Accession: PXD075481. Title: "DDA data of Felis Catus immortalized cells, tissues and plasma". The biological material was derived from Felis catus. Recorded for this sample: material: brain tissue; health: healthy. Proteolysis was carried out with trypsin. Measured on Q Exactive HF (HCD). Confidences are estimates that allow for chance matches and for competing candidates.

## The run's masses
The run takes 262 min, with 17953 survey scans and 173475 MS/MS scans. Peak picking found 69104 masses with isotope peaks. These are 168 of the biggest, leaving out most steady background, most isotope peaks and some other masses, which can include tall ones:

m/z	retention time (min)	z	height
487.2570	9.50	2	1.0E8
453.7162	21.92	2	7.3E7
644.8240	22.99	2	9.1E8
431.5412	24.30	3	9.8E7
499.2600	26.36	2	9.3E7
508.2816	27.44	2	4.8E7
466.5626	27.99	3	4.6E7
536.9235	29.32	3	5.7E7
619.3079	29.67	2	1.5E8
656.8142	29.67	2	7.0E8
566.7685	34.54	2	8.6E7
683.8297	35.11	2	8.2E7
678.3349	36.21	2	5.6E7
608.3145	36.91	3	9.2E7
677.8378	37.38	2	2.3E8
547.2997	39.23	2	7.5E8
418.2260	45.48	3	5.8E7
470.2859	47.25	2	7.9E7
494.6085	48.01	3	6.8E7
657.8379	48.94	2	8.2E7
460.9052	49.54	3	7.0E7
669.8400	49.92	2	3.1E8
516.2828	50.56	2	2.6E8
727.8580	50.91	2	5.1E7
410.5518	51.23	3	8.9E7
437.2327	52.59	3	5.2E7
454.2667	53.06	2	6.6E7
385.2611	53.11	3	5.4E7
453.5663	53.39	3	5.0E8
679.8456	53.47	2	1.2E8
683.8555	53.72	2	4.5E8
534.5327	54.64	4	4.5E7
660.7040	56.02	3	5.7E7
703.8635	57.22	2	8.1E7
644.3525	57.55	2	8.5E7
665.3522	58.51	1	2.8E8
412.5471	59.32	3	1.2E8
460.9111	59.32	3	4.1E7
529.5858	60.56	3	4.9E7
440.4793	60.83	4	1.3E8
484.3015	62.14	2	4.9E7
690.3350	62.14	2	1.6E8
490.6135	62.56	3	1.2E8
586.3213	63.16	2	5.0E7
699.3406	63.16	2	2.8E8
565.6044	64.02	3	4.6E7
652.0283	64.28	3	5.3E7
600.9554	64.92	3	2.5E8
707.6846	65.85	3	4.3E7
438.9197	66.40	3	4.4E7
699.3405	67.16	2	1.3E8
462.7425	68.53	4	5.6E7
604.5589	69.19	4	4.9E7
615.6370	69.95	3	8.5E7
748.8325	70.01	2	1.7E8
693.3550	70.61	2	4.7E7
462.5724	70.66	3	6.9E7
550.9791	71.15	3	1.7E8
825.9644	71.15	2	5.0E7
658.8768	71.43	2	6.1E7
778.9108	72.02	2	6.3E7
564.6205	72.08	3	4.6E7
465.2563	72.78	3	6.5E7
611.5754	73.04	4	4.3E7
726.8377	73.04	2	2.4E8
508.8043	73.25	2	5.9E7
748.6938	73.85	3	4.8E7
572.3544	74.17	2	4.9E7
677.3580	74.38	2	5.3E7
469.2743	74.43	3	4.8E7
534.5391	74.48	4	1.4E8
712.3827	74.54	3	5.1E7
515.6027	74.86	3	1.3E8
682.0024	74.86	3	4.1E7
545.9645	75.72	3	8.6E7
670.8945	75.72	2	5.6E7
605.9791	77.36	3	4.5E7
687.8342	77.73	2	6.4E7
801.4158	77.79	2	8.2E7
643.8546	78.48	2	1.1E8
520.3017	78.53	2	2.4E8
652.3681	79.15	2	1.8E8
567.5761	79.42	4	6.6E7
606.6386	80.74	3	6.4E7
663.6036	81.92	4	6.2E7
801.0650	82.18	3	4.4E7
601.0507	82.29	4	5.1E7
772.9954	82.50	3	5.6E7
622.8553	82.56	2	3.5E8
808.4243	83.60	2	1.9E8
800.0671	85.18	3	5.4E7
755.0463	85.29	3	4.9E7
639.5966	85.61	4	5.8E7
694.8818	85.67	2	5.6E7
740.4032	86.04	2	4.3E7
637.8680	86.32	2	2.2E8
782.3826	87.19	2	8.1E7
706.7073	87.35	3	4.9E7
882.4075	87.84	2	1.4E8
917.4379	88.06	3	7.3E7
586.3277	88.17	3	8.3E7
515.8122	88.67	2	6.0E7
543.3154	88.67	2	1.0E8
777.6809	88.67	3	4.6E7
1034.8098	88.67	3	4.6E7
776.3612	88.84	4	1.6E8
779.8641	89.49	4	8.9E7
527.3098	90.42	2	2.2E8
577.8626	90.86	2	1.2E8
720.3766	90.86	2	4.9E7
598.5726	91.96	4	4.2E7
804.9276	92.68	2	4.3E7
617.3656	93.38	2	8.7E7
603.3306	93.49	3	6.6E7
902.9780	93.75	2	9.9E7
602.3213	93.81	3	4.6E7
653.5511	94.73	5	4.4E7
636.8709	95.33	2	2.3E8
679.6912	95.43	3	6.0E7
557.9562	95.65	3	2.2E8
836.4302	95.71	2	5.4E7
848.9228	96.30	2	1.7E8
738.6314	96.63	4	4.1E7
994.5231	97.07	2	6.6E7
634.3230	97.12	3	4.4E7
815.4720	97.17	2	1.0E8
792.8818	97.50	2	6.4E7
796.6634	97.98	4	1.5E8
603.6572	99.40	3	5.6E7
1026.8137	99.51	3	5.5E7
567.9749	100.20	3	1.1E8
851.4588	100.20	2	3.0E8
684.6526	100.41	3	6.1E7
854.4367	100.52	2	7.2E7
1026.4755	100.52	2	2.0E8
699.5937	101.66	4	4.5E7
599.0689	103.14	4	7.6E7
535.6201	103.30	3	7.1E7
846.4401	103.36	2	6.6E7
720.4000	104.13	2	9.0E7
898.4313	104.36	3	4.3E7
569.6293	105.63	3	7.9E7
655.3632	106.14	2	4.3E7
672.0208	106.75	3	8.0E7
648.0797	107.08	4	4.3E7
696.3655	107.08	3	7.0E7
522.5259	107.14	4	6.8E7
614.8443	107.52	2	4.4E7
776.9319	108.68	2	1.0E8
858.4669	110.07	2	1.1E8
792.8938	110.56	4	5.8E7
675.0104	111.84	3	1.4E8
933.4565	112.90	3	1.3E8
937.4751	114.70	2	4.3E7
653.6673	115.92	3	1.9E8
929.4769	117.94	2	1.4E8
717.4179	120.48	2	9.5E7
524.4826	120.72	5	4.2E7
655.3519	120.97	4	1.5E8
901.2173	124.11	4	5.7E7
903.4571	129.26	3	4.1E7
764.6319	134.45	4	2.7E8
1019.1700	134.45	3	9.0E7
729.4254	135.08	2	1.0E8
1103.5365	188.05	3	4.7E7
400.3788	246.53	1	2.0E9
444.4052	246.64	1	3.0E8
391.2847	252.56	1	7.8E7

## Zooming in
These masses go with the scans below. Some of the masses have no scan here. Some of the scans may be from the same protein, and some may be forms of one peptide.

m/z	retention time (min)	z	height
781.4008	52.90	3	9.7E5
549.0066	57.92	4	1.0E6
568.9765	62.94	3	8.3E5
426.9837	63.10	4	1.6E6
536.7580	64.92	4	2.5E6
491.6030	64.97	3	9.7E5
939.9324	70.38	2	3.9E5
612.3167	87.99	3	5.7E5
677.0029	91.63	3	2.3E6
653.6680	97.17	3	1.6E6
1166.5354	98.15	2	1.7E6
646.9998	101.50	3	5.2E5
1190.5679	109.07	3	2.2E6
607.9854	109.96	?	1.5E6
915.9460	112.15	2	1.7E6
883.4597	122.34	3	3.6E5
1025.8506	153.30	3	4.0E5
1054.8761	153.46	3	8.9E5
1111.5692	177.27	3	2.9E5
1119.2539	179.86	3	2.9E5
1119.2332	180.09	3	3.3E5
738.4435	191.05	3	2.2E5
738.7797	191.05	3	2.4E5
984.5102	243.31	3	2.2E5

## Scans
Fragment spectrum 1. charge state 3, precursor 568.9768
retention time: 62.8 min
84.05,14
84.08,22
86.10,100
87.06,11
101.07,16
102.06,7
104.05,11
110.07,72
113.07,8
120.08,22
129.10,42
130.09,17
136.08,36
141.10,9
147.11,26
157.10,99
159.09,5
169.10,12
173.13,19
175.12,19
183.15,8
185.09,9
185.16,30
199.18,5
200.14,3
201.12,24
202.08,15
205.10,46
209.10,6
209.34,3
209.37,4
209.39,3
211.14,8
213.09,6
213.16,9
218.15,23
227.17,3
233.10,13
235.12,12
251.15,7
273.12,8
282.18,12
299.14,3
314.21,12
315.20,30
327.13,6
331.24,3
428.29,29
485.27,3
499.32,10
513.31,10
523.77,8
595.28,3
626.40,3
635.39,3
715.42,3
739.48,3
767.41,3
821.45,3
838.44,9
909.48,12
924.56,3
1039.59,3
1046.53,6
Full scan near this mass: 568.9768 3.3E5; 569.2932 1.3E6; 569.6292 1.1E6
Matched peaks: immonium K-NH3 = 84.08 | immonium L/I = 86.10 | immonium M = 104.05 | immonium H = 110.07 | y1-H2O+ = 129.10 | y1-NH3+ = 130.09 | int PA-CO = 141.10 | y1+ = 147.11 | int PA = 169.10 | int LI-CO = 199.18 | y2-H2O+ = 200.14 | y2-NH3+ = 201.12 | a2+ = 205.10 | int HA = 209.10 | y2+ = 218.15 | int LI = 227.17 | b2+ = 233.10 | int HP = 235.12 | int LH = 251.15 | int SLI = 314.21 | y3+ = 315.20 | y10++ = 523.77 | y7+ = 767.41 | y8+ = 838.44 | y9+ = 909.48 | y10+ = 1046.53
Candidate: TMSLILHAADISHPAK
Confidence: 0.99
From: Phosphodiesterase (PDE1A, A0ABI7ZAR6)

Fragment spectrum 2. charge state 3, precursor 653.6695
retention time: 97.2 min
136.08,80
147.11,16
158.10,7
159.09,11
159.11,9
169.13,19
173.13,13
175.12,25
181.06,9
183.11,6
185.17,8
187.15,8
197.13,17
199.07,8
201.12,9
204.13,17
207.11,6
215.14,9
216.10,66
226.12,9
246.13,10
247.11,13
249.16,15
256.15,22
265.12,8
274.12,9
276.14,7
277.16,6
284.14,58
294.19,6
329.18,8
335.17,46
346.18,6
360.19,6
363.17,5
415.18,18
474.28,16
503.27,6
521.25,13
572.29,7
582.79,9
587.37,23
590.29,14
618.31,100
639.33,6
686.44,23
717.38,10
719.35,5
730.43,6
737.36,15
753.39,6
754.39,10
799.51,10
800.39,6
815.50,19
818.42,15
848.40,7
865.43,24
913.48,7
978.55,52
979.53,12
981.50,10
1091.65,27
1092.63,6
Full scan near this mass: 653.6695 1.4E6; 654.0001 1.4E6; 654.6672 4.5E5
Matched peaks: immonium Y = 136.08 | y1+ = 147.11 | immonium W = 159.09 | y2+ = 204.13 | y3+ = 335.17 | int PWM = 415.18 | b4+ = 503.27 | y4+ = 521.25 | b5-H2O+ = 572.29 | b5+ = 590.29 | y5+ = 618.31 | y6+ = 717.38 | b6-H2O+ = 719.35 | b6+ = 737.36 | y7+ = 818.42 | b7-NH3+ = 848.40 | b7+ = 865.43 | y8+ = 981.50
Candidate: KTLC[Carbamidomethyl]SFQIYTVPWMGK
Confidence: 0.99
From: Cystatin C (CST3, D5MTH1)

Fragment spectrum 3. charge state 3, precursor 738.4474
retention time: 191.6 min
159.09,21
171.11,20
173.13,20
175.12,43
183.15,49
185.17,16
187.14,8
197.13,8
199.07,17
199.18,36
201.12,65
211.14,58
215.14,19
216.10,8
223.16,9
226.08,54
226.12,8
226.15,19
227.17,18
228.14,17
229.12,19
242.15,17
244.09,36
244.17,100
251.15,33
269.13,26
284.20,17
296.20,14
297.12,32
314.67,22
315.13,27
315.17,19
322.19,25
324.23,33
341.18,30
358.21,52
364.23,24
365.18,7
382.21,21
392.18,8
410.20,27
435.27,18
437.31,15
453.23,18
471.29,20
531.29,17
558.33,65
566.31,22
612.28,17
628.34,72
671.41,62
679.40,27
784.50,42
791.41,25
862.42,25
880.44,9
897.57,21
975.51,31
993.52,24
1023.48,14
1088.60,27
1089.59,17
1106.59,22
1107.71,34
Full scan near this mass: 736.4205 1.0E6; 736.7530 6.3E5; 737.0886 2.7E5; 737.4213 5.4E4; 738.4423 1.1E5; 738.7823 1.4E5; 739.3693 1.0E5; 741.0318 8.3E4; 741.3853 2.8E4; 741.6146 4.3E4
Matched peaks: int LS-CO = 173.13 | int LP-CO = 183.15 | int LL-CO = 199.18 | int LS = 201.12 | int LP = 211.14 | a2+ = 216.10 | int LH-CO = 223.16 | b2-H2O+ = 226.08 | y2-H2O+ = 226.15 | int LL = 227.17 | int LN = 228.14 | b2+ = 244.09 | y2+ = 244.17 | int LH = 251.15 | b3-H2O+ = 297.12 | b3+ = 315.13 | int SLN = 315.17 | int ALH = 322.19 | int LLP = 324.23 | y3-NH3+ = 341.18 | y3+ = 358.21 | int LHL = 364.23 | b4-H2O+ = 410.20 | int ALHL = 435.27 | int LLPL = 437.31 | int MALH = 453.23 | y4+ = 471.29 | y5+ = 558.33 | b6-H2O+ = 612.28 | y6+ = 671.41 | y7+ = 784.50 | b8-H2O+ = 862.42 | b8+ = 880.44 | y8+ = 897.57 | b9-H2O+ = 975.51 | b9+ = 993.52 | b10-H2O+ = 1088.60 | b10-NH3+ = 1089.59 | b10+ = 1106.59 | y10+ = 1107.71
Candidate: ENALMALHLLPLLLLSLNPK
Confidence: 0.99
From: NADH-ubiquinone oxidoreductase chain 4 (MT-ND4, P48916)

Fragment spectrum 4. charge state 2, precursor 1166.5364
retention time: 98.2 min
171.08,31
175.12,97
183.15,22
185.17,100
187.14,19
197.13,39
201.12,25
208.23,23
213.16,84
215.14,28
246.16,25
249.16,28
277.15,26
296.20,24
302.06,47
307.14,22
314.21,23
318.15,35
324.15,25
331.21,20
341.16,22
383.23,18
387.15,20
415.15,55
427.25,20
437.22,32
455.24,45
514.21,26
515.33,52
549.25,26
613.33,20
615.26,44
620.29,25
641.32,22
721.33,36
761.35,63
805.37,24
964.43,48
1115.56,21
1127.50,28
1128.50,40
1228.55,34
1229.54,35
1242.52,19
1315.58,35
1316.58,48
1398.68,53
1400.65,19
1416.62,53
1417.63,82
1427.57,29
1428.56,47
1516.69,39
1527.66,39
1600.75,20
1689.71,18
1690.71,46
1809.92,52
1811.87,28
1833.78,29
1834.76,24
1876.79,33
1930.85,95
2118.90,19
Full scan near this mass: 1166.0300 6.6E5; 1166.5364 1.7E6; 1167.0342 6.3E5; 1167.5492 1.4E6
Matched peaks: y1+ = 175.12 | a2+ = 185.17 | b2+ = 213.16 | b3-H2O+ = 296.20 | b3+ = 314.21 | b4-H2O+ = 383.23 | y4+ = 549.25 | y5+ = 620.29 | y6+ = 721.33 | y8+ = 964.43 | y9+ = 1127.50 | y10+ = 1228.55 | y10+ iso1 = 1229.54 | y11+ = 1315.58 | y11+ iso1 = 1316.58 | y12+ = 1416.62 | y12+ iso1 = 1417.63
Candidate: LVTSPCCIVTSTYGWTANMER
Confidence: 0.99
From: Heat shock protein 90 alpha family class A member 1 (HSP90AA1, A0ABI7XXT9)

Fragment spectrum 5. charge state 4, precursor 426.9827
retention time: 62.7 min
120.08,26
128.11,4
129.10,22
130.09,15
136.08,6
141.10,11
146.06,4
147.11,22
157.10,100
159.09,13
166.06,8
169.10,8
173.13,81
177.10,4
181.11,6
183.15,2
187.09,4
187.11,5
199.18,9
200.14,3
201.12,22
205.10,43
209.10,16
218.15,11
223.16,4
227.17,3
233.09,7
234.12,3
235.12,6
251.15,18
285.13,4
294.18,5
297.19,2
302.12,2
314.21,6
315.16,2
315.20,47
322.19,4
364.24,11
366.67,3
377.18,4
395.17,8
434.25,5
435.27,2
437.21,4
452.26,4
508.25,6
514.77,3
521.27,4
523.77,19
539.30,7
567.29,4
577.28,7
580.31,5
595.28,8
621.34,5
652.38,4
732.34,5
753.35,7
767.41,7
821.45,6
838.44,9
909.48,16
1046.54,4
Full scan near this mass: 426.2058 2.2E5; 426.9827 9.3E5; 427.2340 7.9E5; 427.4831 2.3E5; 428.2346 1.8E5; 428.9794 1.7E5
The same neutral mass as scan 1, at another charge and at about the same time. Recurring here: that scan's y1+, y2+, y3+, y7+, y8+, y9+, y10+ and y10++.
Matched peaks: y1-H2O+ = 129.10 | y1-NH3+ = 130.09 | y1+ = 147.11 | y2-H2O+ = 200.14 | y2-NH3+ = 201.12 | a2+ = 205.10 | y2+ = 218.15 | b2+ = 233.09 | y3-H2O+ = 297.19 | b3-H2O+ = 302.12 | int SLI = 314.21 | y3+ = 315.20 | int LHA = 322.19 | int ILH = 364.24 | int HAAD = 395.17 | y4-H2O+ = 434.25 | y4+ = 452.26 | y10-H2O++ = 514.77 | y10++ = 523.77 | y5+ = 539.30 | y11++ = 580.31 | y6+ = 652.38 | y7+ = 767.41 | y8+ = 838.44 | y9+ = 909.48 | y10+ = 1046.54
Candidate: TMSLILHAADISHPAK
Confidence: 0.99
From: Phosphodiesterase (PDE1A, A0ABI7ZAR6)

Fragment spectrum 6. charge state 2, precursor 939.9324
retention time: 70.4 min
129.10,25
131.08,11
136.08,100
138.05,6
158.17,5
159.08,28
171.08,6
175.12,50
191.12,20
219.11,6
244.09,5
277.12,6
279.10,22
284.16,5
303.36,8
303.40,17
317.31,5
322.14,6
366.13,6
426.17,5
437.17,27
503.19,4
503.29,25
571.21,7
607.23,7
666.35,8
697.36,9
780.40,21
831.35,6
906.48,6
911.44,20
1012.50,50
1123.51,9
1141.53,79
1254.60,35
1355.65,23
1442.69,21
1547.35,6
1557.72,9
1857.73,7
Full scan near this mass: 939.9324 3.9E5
Matched peaks: a2+ = 131.08 | immonium Y = 136.08 | b2+ = 159.08 | y1+ = 175.12 | int YD = 279.10 | b3+ = 322.14 | int YDS = 366.13 | b4+ = 437.17 | y4+ = 503.29 | b6-H2O+ = 607.23 | y5+ = 666.35 | y6+ = 780.40 | y7+ = 911.44 | y8+ = 1012.50 | y9-H2O+ = 1123.51 | y9+ = 1141.53 | y10+ = 1254.60 | y11+ = 1355.65 | y12+ = 1442.69 | y13+ = 1557.72
Candidate: SAYDSTIETMNYSQIR
Confidence: 0.99
From: ATP-citrate synthase (ACLY, A0ABI8A244)

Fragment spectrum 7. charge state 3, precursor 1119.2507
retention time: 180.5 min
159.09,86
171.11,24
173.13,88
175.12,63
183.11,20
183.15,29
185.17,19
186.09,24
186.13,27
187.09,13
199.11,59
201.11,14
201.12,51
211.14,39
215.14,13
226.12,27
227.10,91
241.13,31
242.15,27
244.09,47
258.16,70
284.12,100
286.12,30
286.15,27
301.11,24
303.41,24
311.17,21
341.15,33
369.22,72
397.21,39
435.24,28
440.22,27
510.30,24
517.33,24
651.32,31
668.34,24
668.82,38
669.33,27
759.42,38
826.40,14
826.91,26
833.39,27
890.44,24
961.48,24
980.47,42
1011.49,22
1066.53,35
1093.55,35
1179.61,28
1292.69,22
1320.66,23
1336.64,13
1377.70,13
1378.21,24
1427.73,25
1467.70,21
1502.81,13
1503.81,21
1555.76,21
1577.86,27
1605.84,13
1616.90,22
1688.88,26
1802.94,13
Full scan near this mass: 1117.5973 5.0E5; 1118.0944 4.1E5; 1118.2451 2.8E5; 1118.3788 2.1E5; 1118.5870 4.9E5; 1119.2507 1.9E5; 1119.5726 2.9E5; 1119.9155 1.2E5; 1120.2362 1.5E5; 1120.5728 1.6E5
Matched peaks: a2+ = 173.13 | b2-H2O+ = 183.11 | b2+ = 201.12 | y5+ = 517.33 | y10+ = 1066.53 | y11+ = 1179.61 | y12+ = 1292.69 | b28++ = 1555.76 | y16+ = 1688.88 | y17-NH3+ = 1802.94
Candidate: SIPTYKDLDFIQDMPEGLLLDADTFSALVK
Confidence: 0.60
Other possibilities: anything else - 0.40
From: PIPK domain-containing protein (PIP5K1C, A0ABI8AS82), if the peptide is right

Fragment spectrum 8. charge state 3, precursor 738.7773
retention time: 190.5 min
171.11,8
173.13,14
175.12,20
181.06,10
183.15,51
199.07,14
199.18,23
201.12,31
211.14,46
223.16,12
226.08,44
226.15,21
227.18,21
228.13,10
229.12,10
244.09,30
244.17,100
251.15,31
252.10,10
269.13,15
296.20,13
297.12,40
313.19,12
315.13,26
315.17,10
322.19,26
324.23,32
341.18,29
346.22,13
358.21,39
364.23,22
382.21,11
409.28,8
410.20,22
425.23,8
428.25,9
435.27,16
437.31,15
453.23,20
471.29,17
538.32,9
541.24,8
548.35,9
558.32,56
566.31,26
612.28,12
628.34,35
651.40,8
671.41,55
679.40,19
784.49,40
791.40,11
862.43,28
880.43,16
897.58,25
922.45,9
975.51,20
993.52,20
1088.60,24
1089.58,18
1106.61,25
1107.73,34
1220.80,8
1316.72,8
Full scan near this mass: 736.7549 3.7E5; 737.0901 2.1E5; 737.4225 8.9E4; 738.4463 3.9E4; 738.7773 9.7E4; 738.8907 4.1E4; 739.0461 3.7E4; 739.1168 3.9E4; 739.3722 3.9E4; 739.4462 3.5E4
Matched peaks: int LS-CO = 173.13 | int LP-CO = 183.15 | int LL-CO = 199.18 | int LS = 201.12 | int LP = 211.14 | int LH-CO = 223.16 | b2-H2O+ = 226.08 | y2-H2O+ = 226.15 | int LL = 227.18 | int LN = 228.13 | b2+ = 244.09 | y2+ = 244.17 | int LH = 251.15 | b3-H2O+ = 297.12 | b3+ = 315.13 | int SLN = 315.17 | int ALH = 322.19 | int LLP = 324.23 | y3-NH3+ = 341.18 | y3+ = 358.21 | int LHL = 364.23 | b4-H2O+ = 410.20 | int LSLN = 428.25 | int ALHL = 435.27 | int LLPL = 437.31 | int MALH = 453.23 | y4+ = 471.29 | b5-H2O+ = 541.24 | y5+ = 558.32 | b6-H2O+ = 612.28 | y6+ = 671.41 | y7+ = 784.49 | b8-H2O+ = 862.43 | b8+ = 880.43 | y8+ = 897.58 | b9-H2O+ = 975.51 | b9+ = 993.52 | b10-H2O+ = 1088.60 | b10-NH3+ = 1089.58 | b10+ = 1106.61 | y11+ = 1220.80
Candidate: ENALMALHLLPLLLLSLNPK selected as M+1
Confidence: 0.99
From: NADH-ubiquinone oxidoreductase chain 4 (MT-ND4, P48916)

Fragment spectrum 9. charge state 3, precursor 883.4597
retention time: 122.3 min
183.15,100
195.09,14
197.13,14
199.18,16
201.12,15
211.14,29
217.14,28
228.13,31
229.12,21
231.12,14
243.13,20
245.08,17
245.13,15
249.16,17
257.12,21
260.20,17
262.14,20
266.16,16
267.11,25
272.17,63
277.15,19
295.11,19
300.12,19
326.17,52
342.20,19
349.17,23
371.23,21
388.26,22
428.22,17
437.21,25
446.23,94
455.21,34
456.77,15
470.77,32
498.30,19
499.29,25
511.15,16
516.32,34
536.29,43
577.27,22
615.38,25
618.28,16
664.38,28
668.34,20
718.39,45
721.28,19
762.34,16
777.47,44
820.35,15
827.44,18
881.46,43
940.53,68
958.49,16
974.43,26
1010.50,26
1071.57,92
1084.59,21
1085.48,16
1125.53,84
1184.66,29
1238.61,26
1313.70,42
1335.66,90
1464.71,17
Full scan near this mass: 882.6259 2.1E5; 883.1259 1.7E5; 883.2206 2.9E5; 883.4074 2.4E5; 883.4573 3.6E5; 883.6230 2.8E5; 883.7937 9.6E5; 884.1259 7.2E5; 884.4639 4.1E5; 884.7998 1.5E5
Matched peaks: int PI-CO = 183.15 | int HG = 195.09 | int EV-CO = 201.12 | int PI = 211.14 | int MI-CO = 217.14 | int VQ = 228.13 | int EV = 229.12 | int LE = 243.13 | int DE = 245.08 | int MI = 245.13 | int IY-CO = 249.16 | int QQ = 257.12 | y2+ = 260.20 | b2+ = 266.16 | int YM-CO = 267.11 | int IY = 277.15 | int YM = 295.11 | int PID = 326.17 | int LEV = 342.20 | y3-NH3+ = 371.23 | y3+ = 388.26 | int EPID = 455.21 | b8++ = 470.77 | y4-H2O+ = 498.30 | y4-NH3+ = 499.29 | int DEYC = 511.15 | y4+ = 516.32 | b9++ = 536.29 | y5+ = 615.38 | int PIDEY = 618.28 | b6+ = 664.38 | y11++ = 668.34 | y6+ = 718.39 | int PIDEYC = 721.28 | b7+ = 777.47 | y7+ = 881.46 | b8+ = 940.53 | y8+ = 1010.50 | b9+ = 1071.57 | y9+ = 1125.53 | b10+ = 1184.66 | y10+ = 1238.61 | b11+ = 1313.70 | y11+ = 1335.66 | y12+ = 1464.71
Candidate: KHGLEVIYMIEPIDEYCVQQLK
Confidence: 0.99
From: Heat shock protein 90 alpha family class A member 1 (HSP90AA1, A0ABI7XXT9)

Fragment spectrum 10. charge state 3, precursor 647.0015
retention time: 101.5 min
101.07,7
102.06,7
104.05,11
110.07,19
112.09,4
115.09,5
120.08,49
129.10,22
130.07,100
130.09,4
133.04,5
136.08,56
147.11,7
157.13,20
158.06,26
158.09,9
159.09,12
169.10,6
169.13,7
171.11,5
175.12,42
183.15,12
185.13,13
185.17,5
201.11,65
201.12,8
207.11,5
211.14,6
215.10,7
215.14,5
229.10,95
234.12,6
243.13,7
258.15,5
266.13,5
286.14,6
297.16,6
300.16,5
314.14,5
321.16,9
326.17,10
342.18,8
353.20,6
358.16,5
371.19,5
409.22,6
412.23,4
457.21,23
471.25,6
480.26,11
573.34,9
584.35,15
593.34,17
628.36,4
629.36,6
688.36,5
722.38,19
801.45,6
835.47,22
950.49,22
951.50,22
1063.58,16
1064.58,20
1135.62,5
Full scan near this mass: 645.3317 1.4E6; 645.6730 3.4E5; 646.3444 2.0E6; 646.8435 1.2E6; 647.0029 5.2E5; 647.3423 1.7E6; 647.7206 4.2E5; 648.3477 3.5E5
Matched peaks: immonium Q = 101.07 | immonium E = 102.06 | immonium M = 104.05 | immonium R-NH3 = 112.09 | b2-H2O++ = 120.08 | immonium Y = 136.08 | y1-NH3+ = 158.09 | y1+ = 175.12 | y5+ = 573.34 | y6+ = 688.36 | y7+ = 801.45
Candidate: KQVVAGMNYFLDVEIGR
Confidence: 0.90
From: Cystatin C (CST3, D5MTH1)

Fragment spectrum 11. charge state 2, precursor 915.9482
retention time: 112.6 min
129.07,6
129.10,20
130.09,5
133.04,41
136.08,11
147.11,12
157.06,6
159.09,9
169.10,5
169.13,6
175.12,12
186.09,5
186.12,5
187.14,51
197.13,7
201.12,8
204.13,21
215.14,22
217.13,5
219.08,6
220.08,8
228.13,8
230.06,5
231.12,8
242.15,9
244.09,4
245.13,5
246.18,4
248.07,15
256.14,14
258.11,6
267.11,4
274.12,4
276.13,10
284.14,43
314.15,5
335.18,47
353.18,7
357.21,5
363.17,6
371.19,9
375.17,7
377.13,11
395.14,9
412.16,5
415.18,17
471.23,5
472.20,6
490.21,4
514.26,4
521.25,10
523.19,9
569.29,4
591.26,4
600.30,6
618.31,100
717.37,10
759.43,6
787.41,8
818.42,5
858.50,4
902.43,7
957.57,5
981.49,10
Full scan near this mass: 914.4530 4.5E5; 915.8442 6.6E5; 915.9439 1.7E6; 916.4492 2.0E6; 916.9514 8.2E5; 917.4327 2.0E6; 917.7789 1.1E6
Relative to scan 2, this peptide measures about 128.10 Da lighter. The peaks in common include scan 2's y1+, y2+, y3+, y4+, y5+, y6+, y7+ and y8+. Moved by the same mass: that scan's b4+ to 375.17 (b3+ here).
Matched peaks: y1-H2O+ = 129.10 | y1-NH3+ = 130.09 | immonium C(cam) = 133.04 | immonium Y = 136.08 | y1+ = 147.11 | immonium W = 159.09 | y2-H2O+ = 186.12 | a2+ = 187.14 | b2-H2O+ = 197.13 | int TV = 201.12 | y2+ = 204.13 | b2+ = 215.14 | int C[Carbamidomethyl]S-CO = 220.08 | int C[Carbamidomethyl]S-H2O = 230.06 | int QI = 242.15 | int C[Carbamidomethyl]S = 248.07 | int PW-CO = 256.14 | int LC[Carbamidomethyl] = 274.12 | int FQ = 276.13 | int PW = 284.14 | y3+ = 335.18 | int SFQ = 363.17 | b3+ = 375.17 | int C[Carbamidomethyl]SF-H2O = 377.13 | int C[Carbamidomethyl]SF = 395.14 | int PWM = 415.18 | y4+ = 521.25 | int C[Carbamidomethyl]SFQ = 523.19 | b5-H2O+ = 591.26 | y5+ = 618.31 | y6+ = 717.37 | y7+ = 818.42 | y8+ = 981.49
Candidate: TLC[Carbamidomethyl]SFQIYTVPWMGK
Confidence: 0.99
From: Cystatin C (CST3, D5MTH1)

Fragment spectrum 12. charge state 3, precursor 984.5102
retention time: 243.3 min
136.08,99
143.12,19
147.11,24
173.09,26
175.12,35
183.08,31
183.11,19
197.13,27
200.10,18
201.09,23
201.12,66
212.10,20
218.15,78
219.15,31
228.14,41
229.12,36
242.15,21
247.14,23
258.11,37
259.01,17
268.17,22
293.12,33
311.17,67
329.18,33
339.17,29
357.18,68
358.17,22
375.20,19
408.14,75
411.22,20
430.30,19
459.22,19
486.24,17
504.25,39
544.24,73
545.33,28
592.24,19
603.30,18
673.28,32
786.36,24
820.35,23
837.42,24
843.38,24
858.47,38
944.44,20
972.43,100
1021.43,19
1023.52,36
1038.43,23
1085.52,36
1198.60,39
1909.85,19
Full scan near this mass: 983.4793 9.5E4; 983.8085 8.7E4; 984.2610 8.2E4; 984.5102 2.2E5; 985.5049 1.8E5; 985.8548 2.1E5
Matched peaks: immonium Y = 136.08 | y1+ = 147.11 | a2+ = 173.09 | b2-H2O+ = 183.08 | b2+ = 201.09 | y2-NH3+ = 201.12 | y2+ = 218.15 | int AGV = 228.14 | b3+ = 258.11 | a4+ = 329.18 | b4-H2O+ = 339.17 | b4+ = 357.18 | int AGVF = 375.20 | int YED = 408.14 | y4+ = 430.30 | b5-H2O+ = 486.24 | b5+ = 504.25 | int PPSFD = 544.24 | y5+ = 545.33 | b6+ = 603.30 | int PPSFDE = 673.28 | y9+ = 1023.52
Candidate: EAGVFVPPSFDELGEIIQSVYEDLVAK
Confidence: 0.90
From: ATP-citrate synthase (ACLY, A0ABI8A244)

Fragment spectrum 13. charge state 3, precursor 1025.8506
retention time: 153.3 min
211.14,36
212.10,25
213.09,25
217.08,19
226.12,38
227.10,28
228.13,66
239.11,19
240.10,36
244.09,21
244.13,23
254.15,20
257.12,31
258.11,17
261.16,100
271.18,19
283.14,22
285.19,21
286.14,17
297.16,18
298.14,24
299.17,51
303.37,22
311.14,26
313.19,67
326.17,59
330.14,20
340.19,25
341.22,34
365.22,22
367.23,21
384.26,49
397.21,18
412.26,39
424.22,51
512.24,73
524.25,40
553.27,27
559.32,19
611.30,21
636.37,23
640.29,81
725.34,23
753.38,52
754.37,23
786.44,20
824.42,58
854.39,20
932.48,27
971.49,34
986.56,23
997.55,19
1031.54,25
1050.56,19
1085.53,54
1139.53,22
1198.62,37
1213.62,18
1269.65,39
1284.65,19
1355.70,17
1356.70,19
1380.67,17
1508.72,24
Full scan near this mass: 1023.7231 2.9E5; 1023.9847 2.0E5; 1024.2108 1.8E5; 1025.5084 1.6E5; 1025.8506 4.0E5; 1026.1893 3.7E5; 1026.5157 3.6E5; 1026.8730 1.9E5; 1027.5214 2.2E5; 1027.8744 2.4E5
Matched peaks: int GAP = 226.12 | int VGA = 228.13 | y2-NH3+ = 244.13 | y2+ = 261.16 | int ADV = 286.14 | int ALN = 299.17 | int QAL = 313.19 | int PLD = 326.17 | b4+ = 341.22 | a5+ = 384.26 | int APLD = 397.21 | b5+ = 412.26 | y3+ = 424.22 | int PLDAD = 512.24 | y4+ = 553.27 | int PLDADV = 611.30 | y5+ = 640.29 | y6+ = 753.38 | y13-H2O++ = 754.37 | y7+ = 824.42 | y8+ = 971.49 | y9+ = 1085.53 | y10+ = 1198.62 | y11+ = 1269.65 | y12-NH3+ = 1380.67 | y13-NH3+ = 1508.72
Candidate: ALVGAPLDADVNEEGVQQALNFALSEYNK
Confidence: 0.90
From: Cystatin C (CST3, D5MTH1)

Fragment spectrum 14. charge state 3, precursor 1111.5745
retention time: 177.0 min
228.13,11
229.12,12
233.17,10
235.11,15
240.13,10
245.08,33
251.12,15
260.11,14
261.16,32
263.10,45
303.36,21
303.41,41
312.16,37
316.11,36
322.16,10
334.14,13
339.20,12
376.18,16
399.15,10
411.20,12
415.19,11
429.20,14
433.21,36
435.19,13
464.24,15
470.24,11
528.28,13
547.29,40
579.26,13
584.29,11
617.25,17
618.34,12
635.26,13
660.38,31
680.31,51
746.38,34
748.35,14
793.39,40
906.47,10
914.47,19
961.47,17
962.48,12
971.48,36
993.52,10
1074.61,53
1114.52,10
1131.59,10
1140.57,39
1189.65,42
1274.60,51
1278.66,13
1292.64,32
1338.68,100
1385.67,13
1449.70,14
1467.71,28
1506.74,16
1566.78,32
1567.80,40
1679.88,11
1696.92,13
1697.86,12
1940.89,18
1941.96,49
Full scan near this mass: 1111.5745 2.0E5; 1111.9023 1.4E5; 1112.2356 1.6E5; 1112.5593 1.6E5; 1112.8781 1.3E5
Matched peaks: int FI-CO = 233.17 | int FS = 235.11 | int FI = 261.16 | int DF = 263.10 | int FID = 376.18 | int AQSQ = 415.19 | int GFID = 433.21 | y4+ = 464.24 | b5+ = 547.29 | y5+ = 579.26 | b6+ = 618.34 | y6+ = 680.31 | b7+ = 746.38 | y7+ = 793.39 | y8+ = 906.47 | b9+ = 961.47 | y17-H2O++ = 962.48 | y17++ = 971.48 | y9+ = 993.52 | b11+ = 1131.59 | y10+ = 1140.57 | b12+ = 1278.66 | y12+ = 1338.68 | y13-H2O+ = 1449.70 | y13+ = 1467.71 | b14+ = 1506.74 | y14+ = 1566.78 | y15+ = 1679.88 | y17+ = 1941.96
Candidate: KSTMVAQSQIGFIDFIVEPTFSLLTDSTEK
Confidence: 0.99
From: Phosphodiesterase (PDE1A, A0ABI7ZAR6)
Apparently also in the isolation window: TAFDEAIAELDTLNEESYKDSTLIMQLLR (3+, m/z 1110.57): b6+ = 635.26 | y5+ = 660.38 | b7+ = 748.35 | y10+ = 1189.65

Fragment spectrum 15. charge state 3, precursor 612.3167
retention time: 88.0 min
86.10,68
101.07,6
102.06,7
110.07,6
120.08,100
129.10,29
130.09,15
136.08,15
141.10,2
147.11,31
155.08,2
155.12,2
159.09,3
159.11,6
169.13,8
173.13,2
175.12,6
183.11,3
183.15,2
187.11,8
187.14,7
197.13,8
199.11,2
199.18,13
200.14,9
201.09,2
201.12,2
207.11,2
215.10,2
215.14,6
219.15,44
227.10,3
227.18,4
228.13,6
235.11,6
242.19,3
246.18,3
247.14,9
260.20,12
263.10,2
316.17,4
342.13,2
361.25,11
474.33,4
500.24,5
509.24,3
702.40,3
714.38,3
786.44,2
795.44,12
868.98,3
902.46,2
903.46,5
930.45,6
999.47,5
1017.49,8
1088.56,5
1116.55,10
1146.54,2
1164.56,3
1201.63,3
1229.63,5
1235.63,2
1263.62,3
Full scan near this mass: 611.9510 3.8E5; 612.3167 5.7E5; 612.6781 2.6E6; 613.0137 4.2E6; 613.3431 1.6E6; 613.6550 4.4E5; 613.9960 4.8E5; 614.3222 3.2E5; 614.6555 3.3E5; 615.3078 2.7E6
Matched peaks: immonium L/I = 86.10 | immonium E = 102.06 | immonium F = 120.08 | y1-H2O+ = 129.10 | y1-NH3+ = 130.09 | y1+ = 147.11 | immonium W = 159.09 | int PE-CO = 199.11 | a2+ = 199.18 | int IN-CO = 200.14 | int PE = 227.10 | b2+ = 227.18 | int IN = 228.13 | int DF-CO = 235.11 | int DF = 263.10 | y2-NH3+ = 316.17 | int DPE = 342.13 | y7+ = 903.46
Candidate: LINIDFTDPEESKWK
Confidence: 0.60
Other possibilities: anything else - 0.40
From: Prolyl endopeptidase (PREP, A0ABI7VX42), if the peptide is right

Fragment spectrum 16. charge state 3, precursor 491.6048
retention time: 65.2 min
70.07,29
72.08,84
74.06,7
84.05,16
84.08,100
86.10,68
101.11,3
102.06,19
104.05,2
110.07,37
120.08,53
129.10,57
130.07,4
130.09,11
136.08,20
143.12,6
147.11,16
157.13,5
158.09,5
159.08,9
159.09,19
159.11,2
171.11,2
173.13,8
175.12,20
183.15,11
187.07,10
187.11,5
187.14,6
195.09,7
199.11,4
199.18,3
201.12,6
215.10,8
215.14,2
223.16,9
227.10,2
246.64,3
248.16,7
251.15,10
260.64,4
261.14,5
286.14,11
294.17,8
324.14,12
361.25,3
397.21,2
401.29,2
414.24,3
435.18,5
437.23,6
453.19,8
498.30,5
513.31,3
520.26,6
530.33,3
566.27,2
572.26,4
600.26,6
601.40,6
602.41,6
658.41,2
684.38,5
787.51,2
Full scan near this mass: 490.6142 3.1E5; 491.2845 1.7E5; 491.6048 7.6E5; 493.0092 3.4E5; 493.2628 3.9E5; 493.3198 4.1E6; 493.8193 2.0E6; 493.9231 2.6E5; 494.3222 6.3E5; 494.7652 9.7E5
Matched peaks: immonium V = 72.08 | y1++ = 74.06 | immonium E-H2O = 84.05 | immonium K-NH3 = 84.08 | immonium L/I = 86.10 | a1+ = 101.11 | immonium E = 102.06 | immonium H = 110.07 | immonium F = 120.08 | y1-H2O+ = 129.10 | y1-NH3+ = 130.09 | int AV-CO = 143.12 | y1+ = 147.11 | int DA-CO = 159.08 | immonium W = 159.09 | int AV = 171.11 | int DA = 187.07 | int VD-CO = 187.11 | int IT-CO = 187.14 | b4-NH3++ = 199.11 | int VD = 215.10 | int IT = 215.14 | int HI-CO = 223.16 | y2+ = 248.16 | int HI = 251.15 | int VDA = 286.14 | int WH = 324.14 | y3+ = 361.25 | b4-NH3+ = 397.21 | b4+ = 414.24 | int EWH-H2O = 435.18 | int WHI = 437.23 | int EWH = 453.19 | y4+ = 498.30 | b5+ = 513.31 | int EWHI = 566.27 | int FEWH = 600.26 | y5+ = 684.38
Candidate: KVDAVFEWHITK
Confidence: 0.99
From: Ketoreductase domain-containing protein (HSD17B4, A0ABI7YHU8)
Apparently also in the isolation window: RHPEYSVSLLLR (3+, m/z 490.61): y1+ = 175.12 | b2+ = 294.17 | y3+ = 401.29 | b4+ = 520.26 | y5+ = 601.40 | y7+ = 787.51

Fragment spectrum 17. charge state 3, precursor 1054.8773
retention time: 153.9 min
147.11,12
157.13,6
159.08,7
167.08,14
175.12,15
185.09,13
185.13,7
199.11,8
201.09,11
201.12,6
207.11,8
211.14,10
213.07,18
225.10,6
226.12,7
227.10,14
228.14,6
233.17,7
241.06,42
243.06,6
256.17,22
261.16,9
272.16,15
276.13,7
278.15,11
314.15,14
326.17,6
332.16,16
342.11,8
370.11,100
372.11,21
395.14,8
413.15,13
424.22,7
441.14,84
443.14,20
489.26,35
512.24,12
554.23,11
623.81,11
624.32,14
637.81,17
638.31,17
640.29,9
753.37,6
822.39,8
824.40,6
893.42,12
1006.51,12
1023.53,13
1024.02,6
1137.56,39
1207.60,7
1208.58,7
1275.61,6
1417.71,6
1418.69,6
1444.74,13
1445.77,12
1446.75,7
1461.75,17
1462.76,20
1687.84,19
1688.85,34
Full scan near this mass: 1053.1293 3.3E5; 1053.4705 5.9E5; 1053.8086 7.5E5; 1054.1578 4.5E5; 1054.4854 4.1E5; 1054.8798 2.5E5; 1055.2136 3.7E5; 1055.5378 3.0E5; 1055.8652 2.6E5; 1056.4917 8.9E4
Compared with scan 13, the neutral mass is about 87.08 Da heavier. The peaks in common include that scan's y2+, y3+, y5+, y6+ and y7+.
Matched peaks: y1+ = 147.11 | b2+ = 159.08 | y2+ = 261.16 | b3+ = 272.16 | y3+ = 424.22 | y5+ = 640.29 | y6+ = 753.37 | y7+ = 824.40 | y23-NH3++ = 1275.61
Candidate: SALVGAPLDADVNEEGVQQALNFALSEYNK
Confidence: 0.90
From: Cystatin C (CST3, D5MTH1)

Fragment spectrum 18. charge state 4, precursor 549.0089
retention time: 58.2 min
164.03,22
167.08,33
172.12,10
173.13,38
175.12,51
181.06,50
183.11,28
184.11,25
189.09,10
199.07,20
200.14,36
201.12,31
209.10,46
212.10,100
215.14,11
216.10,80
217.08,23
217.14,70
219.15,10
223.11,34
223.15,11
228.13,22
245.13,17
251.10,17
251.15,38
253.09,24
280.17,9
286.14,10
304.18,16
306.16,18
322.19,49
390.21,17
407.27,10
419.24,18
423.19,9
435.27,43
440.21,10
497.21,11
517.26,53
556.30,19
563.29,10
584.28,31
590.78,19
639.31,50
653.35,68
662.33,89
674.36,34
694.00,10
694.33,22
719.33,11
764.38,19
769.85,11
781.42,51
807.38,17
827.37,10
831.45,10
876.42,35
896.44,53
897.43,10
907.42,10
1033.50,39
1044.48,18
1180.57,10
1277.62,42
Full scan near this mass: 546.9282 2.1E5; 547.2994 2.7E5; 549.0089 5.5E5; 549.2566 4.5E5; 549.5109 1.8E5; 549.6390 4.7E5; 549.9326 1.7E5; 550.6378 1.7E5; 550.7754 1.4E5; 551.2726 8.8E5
Matched peaks: y1+ = 175.12 | b2-NH3+ = 199.07 | b2+ = 216.10 | y2+ = 306.16 | y3+ = 419.24 | y7-NH3++ = 440.21 | int PFHD = 497.21 | y8++ = 517.26 | y4+ = 556.30 | y9++ = 590.78 | y10++ = 639.31 | y5+ = 653.35 | y11++ = 719.33 | y6-NH3+ = 764.38 | y12++ = 769.85 | y6+ = 781.42 | y13++ = 827.37 | y7+ = 896.44 | y8+ = 1033.50 | y17-H2O++ = 1044.48 | y9+ = 1180.57 | y10+ = 1277.62
Candidate: SQPNLDTC[Carbamidomethyl]PFHDQPHLMR
Confidence: 0.99
From: Cystatin C (CST3, D5MTH1)

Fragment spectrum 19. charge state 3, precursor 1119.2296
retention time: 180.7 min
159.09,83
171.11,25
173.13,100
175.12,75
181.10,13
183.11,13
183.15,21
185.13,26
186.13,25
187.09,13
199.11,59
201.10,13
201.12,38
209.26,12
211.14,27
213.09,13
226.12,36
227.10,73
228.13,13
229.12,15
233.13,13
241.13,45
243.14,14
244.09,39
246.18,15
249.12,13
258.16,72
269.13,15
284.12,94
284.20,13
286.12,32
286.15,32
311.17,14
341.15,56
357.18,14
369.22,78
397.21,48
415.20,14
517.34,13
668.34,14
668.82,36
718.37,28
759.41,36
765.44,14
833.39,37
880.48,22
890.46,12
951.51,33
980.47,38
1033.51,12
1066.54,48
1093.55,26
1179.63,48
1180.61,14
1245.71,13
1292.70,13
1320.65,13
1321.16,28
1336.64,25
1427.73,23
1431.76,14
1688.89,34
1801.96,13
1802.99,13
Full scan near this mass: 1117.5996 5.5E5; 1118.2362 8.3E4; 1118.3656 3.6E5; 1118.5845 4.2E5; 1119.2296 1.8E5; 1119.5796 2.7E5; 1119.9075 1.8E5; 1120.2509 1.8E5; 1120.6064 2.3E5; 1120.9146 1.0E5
Matched peaks: a2+ = 173.13 | b2-H2O+ = 183.11 | b2+ = 201.12 | y2+ = 246.18 | int PEG = 284.12 | int GLL = 284.20 | int IQD = 357.18 | int PEGL = 397.21 | y5+ = 517.34 | int PTYKDL = 718.37 | y7+ = 765.44 | y8+ = 880.48 | y9+ = 951.51 | b9+ = 1033.51 | y10+ = 1066.54 | y11+ = 1179.63 | b10+ = 1180.61 | y12+ = 1292.70 | y16+ = 1688.89 | y17-H2O+ = 1801.96
Candidate: SIPTYKDLDFIQDMPEGLLLDADTFSALVK
Confidence: 0.90
From: PIPK domain-containing protein (PIP5K1C, A0ABI8AS82)

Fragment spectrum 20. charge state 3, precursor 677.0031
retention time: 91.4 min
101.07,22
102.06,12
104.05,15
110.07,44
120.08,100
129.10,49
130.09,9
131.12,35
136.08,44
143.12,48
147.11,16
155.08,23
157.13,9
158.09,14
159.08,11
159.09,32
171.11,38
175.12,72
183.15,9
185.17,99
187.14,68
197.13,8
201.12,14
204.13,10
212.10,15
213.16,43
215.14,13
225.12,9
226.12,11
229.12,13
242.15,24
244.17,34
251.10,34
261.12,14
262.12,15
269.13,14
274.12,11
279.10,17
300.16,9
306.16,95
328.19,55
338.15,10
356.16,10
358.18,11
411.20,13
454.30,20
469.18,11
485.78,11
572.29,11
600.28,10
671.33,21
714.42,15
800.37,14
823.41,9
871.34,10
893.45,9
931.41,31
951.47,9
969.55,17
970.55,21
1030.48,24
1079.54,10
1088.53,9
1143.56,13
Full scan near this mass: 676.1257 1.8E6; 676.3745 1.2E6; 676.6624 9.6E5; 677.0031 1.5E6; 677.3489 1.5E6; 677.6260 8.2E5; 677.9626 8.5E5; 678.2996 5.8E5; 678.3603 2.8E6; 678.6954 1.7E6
Matched peaks: immonium E = 102.06 | immonium M = 104.05 | immonium H = 110.07 | y1-NH3+ = 158.09 | y1+ = 175.12 | a2+ = 185.17 | int PGG = 212.10 | b2+ = 213.16 | int APG = 226.12 | int PGGG = 269.13 | int LDA = 300.16 | y2+ = 306.16 | b3+ = 328.19 | int PGGGS = 356.16 | y9++ = 572.29 | y5+ = 671.33 | y6+ = 800.37 | y7+ = 931.41 | y8+ = 1030.48 | y9+ = 1143.56
Candidate: VLDAPGGGSMLVMEHLDMR selected as M+1
Confidence: 0.90
From: protein-ribulosamine 3-kinase (FN3KRP, A0ABI7WIG1)

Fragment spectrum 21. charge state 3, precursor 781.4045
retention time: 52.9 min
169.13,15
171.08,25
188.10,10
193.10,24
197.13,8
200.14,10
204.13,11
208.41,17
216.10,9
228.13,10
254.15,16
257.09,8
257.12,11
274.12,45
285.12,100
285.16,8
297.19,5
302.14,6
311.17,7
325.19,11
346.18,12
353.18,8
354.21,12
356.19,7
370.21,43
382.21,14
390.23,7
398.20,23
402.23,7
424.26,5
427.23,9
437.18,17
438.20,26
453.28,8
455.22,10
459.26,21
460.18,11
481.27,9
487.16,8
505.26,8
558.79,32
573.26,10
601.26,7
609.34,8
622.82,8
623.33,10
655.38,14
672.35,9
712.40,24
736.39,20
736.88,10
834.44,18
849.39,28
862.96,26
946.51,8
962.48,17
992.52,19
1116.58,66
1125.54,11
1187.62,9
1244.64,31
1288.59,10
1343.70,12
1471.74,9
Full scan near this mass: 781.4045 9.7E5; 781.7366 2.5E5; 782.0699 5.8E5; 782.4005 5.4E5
Matched peaks: a2+ = 193.10 | y2+ = 204.13 | int VGA = 228.13 | int GPV = 254.15 | int P[Oxidation]GN = 285.12 | int GNI = 285.16 | int GPVG = 311.17 | int PVGA = 325.19 | int NIGP = 382.21 | int P[Oxidation]GNI = 398.20 | y4+ = 402.23 | int PVGAV = 424.26 | int P[Oxidation]GNIG = 455.22 | y5+ = 459.26 | y12++ = 558.79 | b6-NH3+ = 601.26 | y14++ = 622.82 | y14++ iso1 = 623.33 | y7+ = 655.38 | y15++ = 672.35 | y8+ = 712.40 | y17++ = 736.39 | y19++ = 834.44 | y20++ = 862.96 | y10+ = 946.51 | b22-NH3++ = 962.48 | y12+ = 1116.58 | y13+ = 1187.62 | y14+ = 1244.64 | y15+ = 1343.70 | y17+ = 1471.74
Candidate: GYP[Oxidation]GNIGPVGAVGAP[Oxidation]GPHGPVGPTGK
Confidence: 0.65
Other possibilities: anything else - 0.35
From: Fibrillar collagen NC1 domain-containing protein (COL1A2, A0ABI7WFR3), if the peptide is right

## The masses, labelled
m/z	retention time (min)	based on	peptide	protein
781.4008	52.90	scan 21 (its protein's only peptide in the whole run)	GYP[Oxidation]GNIGPVGAVGAP[Oxidation]GPHGPVGPTGK (uncertain)	COL1A2, if the peptide is right (rests on one peptide)
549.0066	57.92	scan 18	SQPNLDTC[Carbamidomethyl]PFHDQPHLMR	CST3
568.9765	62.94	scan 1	TMSLILHAADISHPAK	PDE1A
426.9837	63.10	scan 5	TMSLILHAADISHPAK	PDE1A
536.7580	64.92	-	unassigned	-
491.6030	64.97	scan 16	KVDAVFEWHITK	HSD17B4
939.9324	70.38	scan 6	SAYDSTIETMNYSQIR	ACLY
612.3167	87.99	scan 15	LINIDFTDPEESKWK (uncertain)	PREP, if the peptide is right
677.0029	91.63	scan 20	VLDAPGGGSMLVMEHLDMR selected as M+1	FN3KRP
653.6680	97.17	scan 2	KTLC[Carbamidomethyl]SFQIYTVPWMGK	CST3
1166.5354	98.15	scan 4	LVTSPCCIVTSTYGWTANMER	HSP90AA1
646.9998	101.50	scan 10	KQVVAGMNYFLDVEIGR	CST3
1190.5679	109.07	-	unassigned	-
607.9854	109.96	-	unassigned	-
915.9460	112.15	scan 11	TLC[Carbamidomethyl]SFQIYTVPWMGK	CST3
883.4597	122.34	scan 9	KHGLEVIYMIEPIDEYCVQQLK	HSP90AA1
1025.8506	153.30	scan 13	ALVGAPLDADVNEEGVQQALNFALSEYNK	CST3
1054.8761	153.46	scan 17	SALVGAPLDADVNEEGVQQALNFALSEYNK	CST3
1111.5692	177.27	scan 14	KSTMVAQSQIGFIDFIVEPTFSLLTDSTEK	PDE1A
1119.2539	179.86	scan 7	SIPTYKDLDFIQDMPEGLLLDADTFSALVK (uncertain)	PIP5K1C, if the peptide is right
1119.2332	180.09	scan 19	SIPTYKDLDFIQDMPEGLLLDADTFSALVK	PIP5K1C
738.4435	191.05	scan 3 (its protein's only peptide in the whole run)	ENALMALHLLPLLLLSLNPK	MT-ND4 (rests on one peptide)
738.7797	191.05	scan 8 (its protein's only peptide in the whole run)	ENALMALHLLPLLLLSLNPK selected as M+1	MT-ND4 (rests on one peptide)
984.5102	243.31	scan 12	EAGVFVPPSFDELGEIIQSVYEDLVAK	ACLY

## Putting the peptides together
- Scans 1, 5 and 14: 2 peptides of Phosphodiesterase (PDE1A, A0ABI7ZAR6). These scans cover residues 357-372 and 409-438 of its 545 residues.
- Scans 2, 10, 11, 13, 17 and 18: 6 peptides of Cystatin C (CST3, D5MTH1). These scans cover residues 34-63, 81-97 and 103-136 of its 147 residues.
- Scans 4 and 9: 2 peptides of Heat shock protein 90 alpha family class A member 1 (HSP90AA1, A0ABI7XXT9). These scans cover residues 569-590 and 648-668 of its 788 residues.
- Scans 6 and 12: 2 peptides of ATP-citrate synthase (ACLY, A0ABI8A244). These scans cover residues 591-606 and 795-821 of its 1115 residues.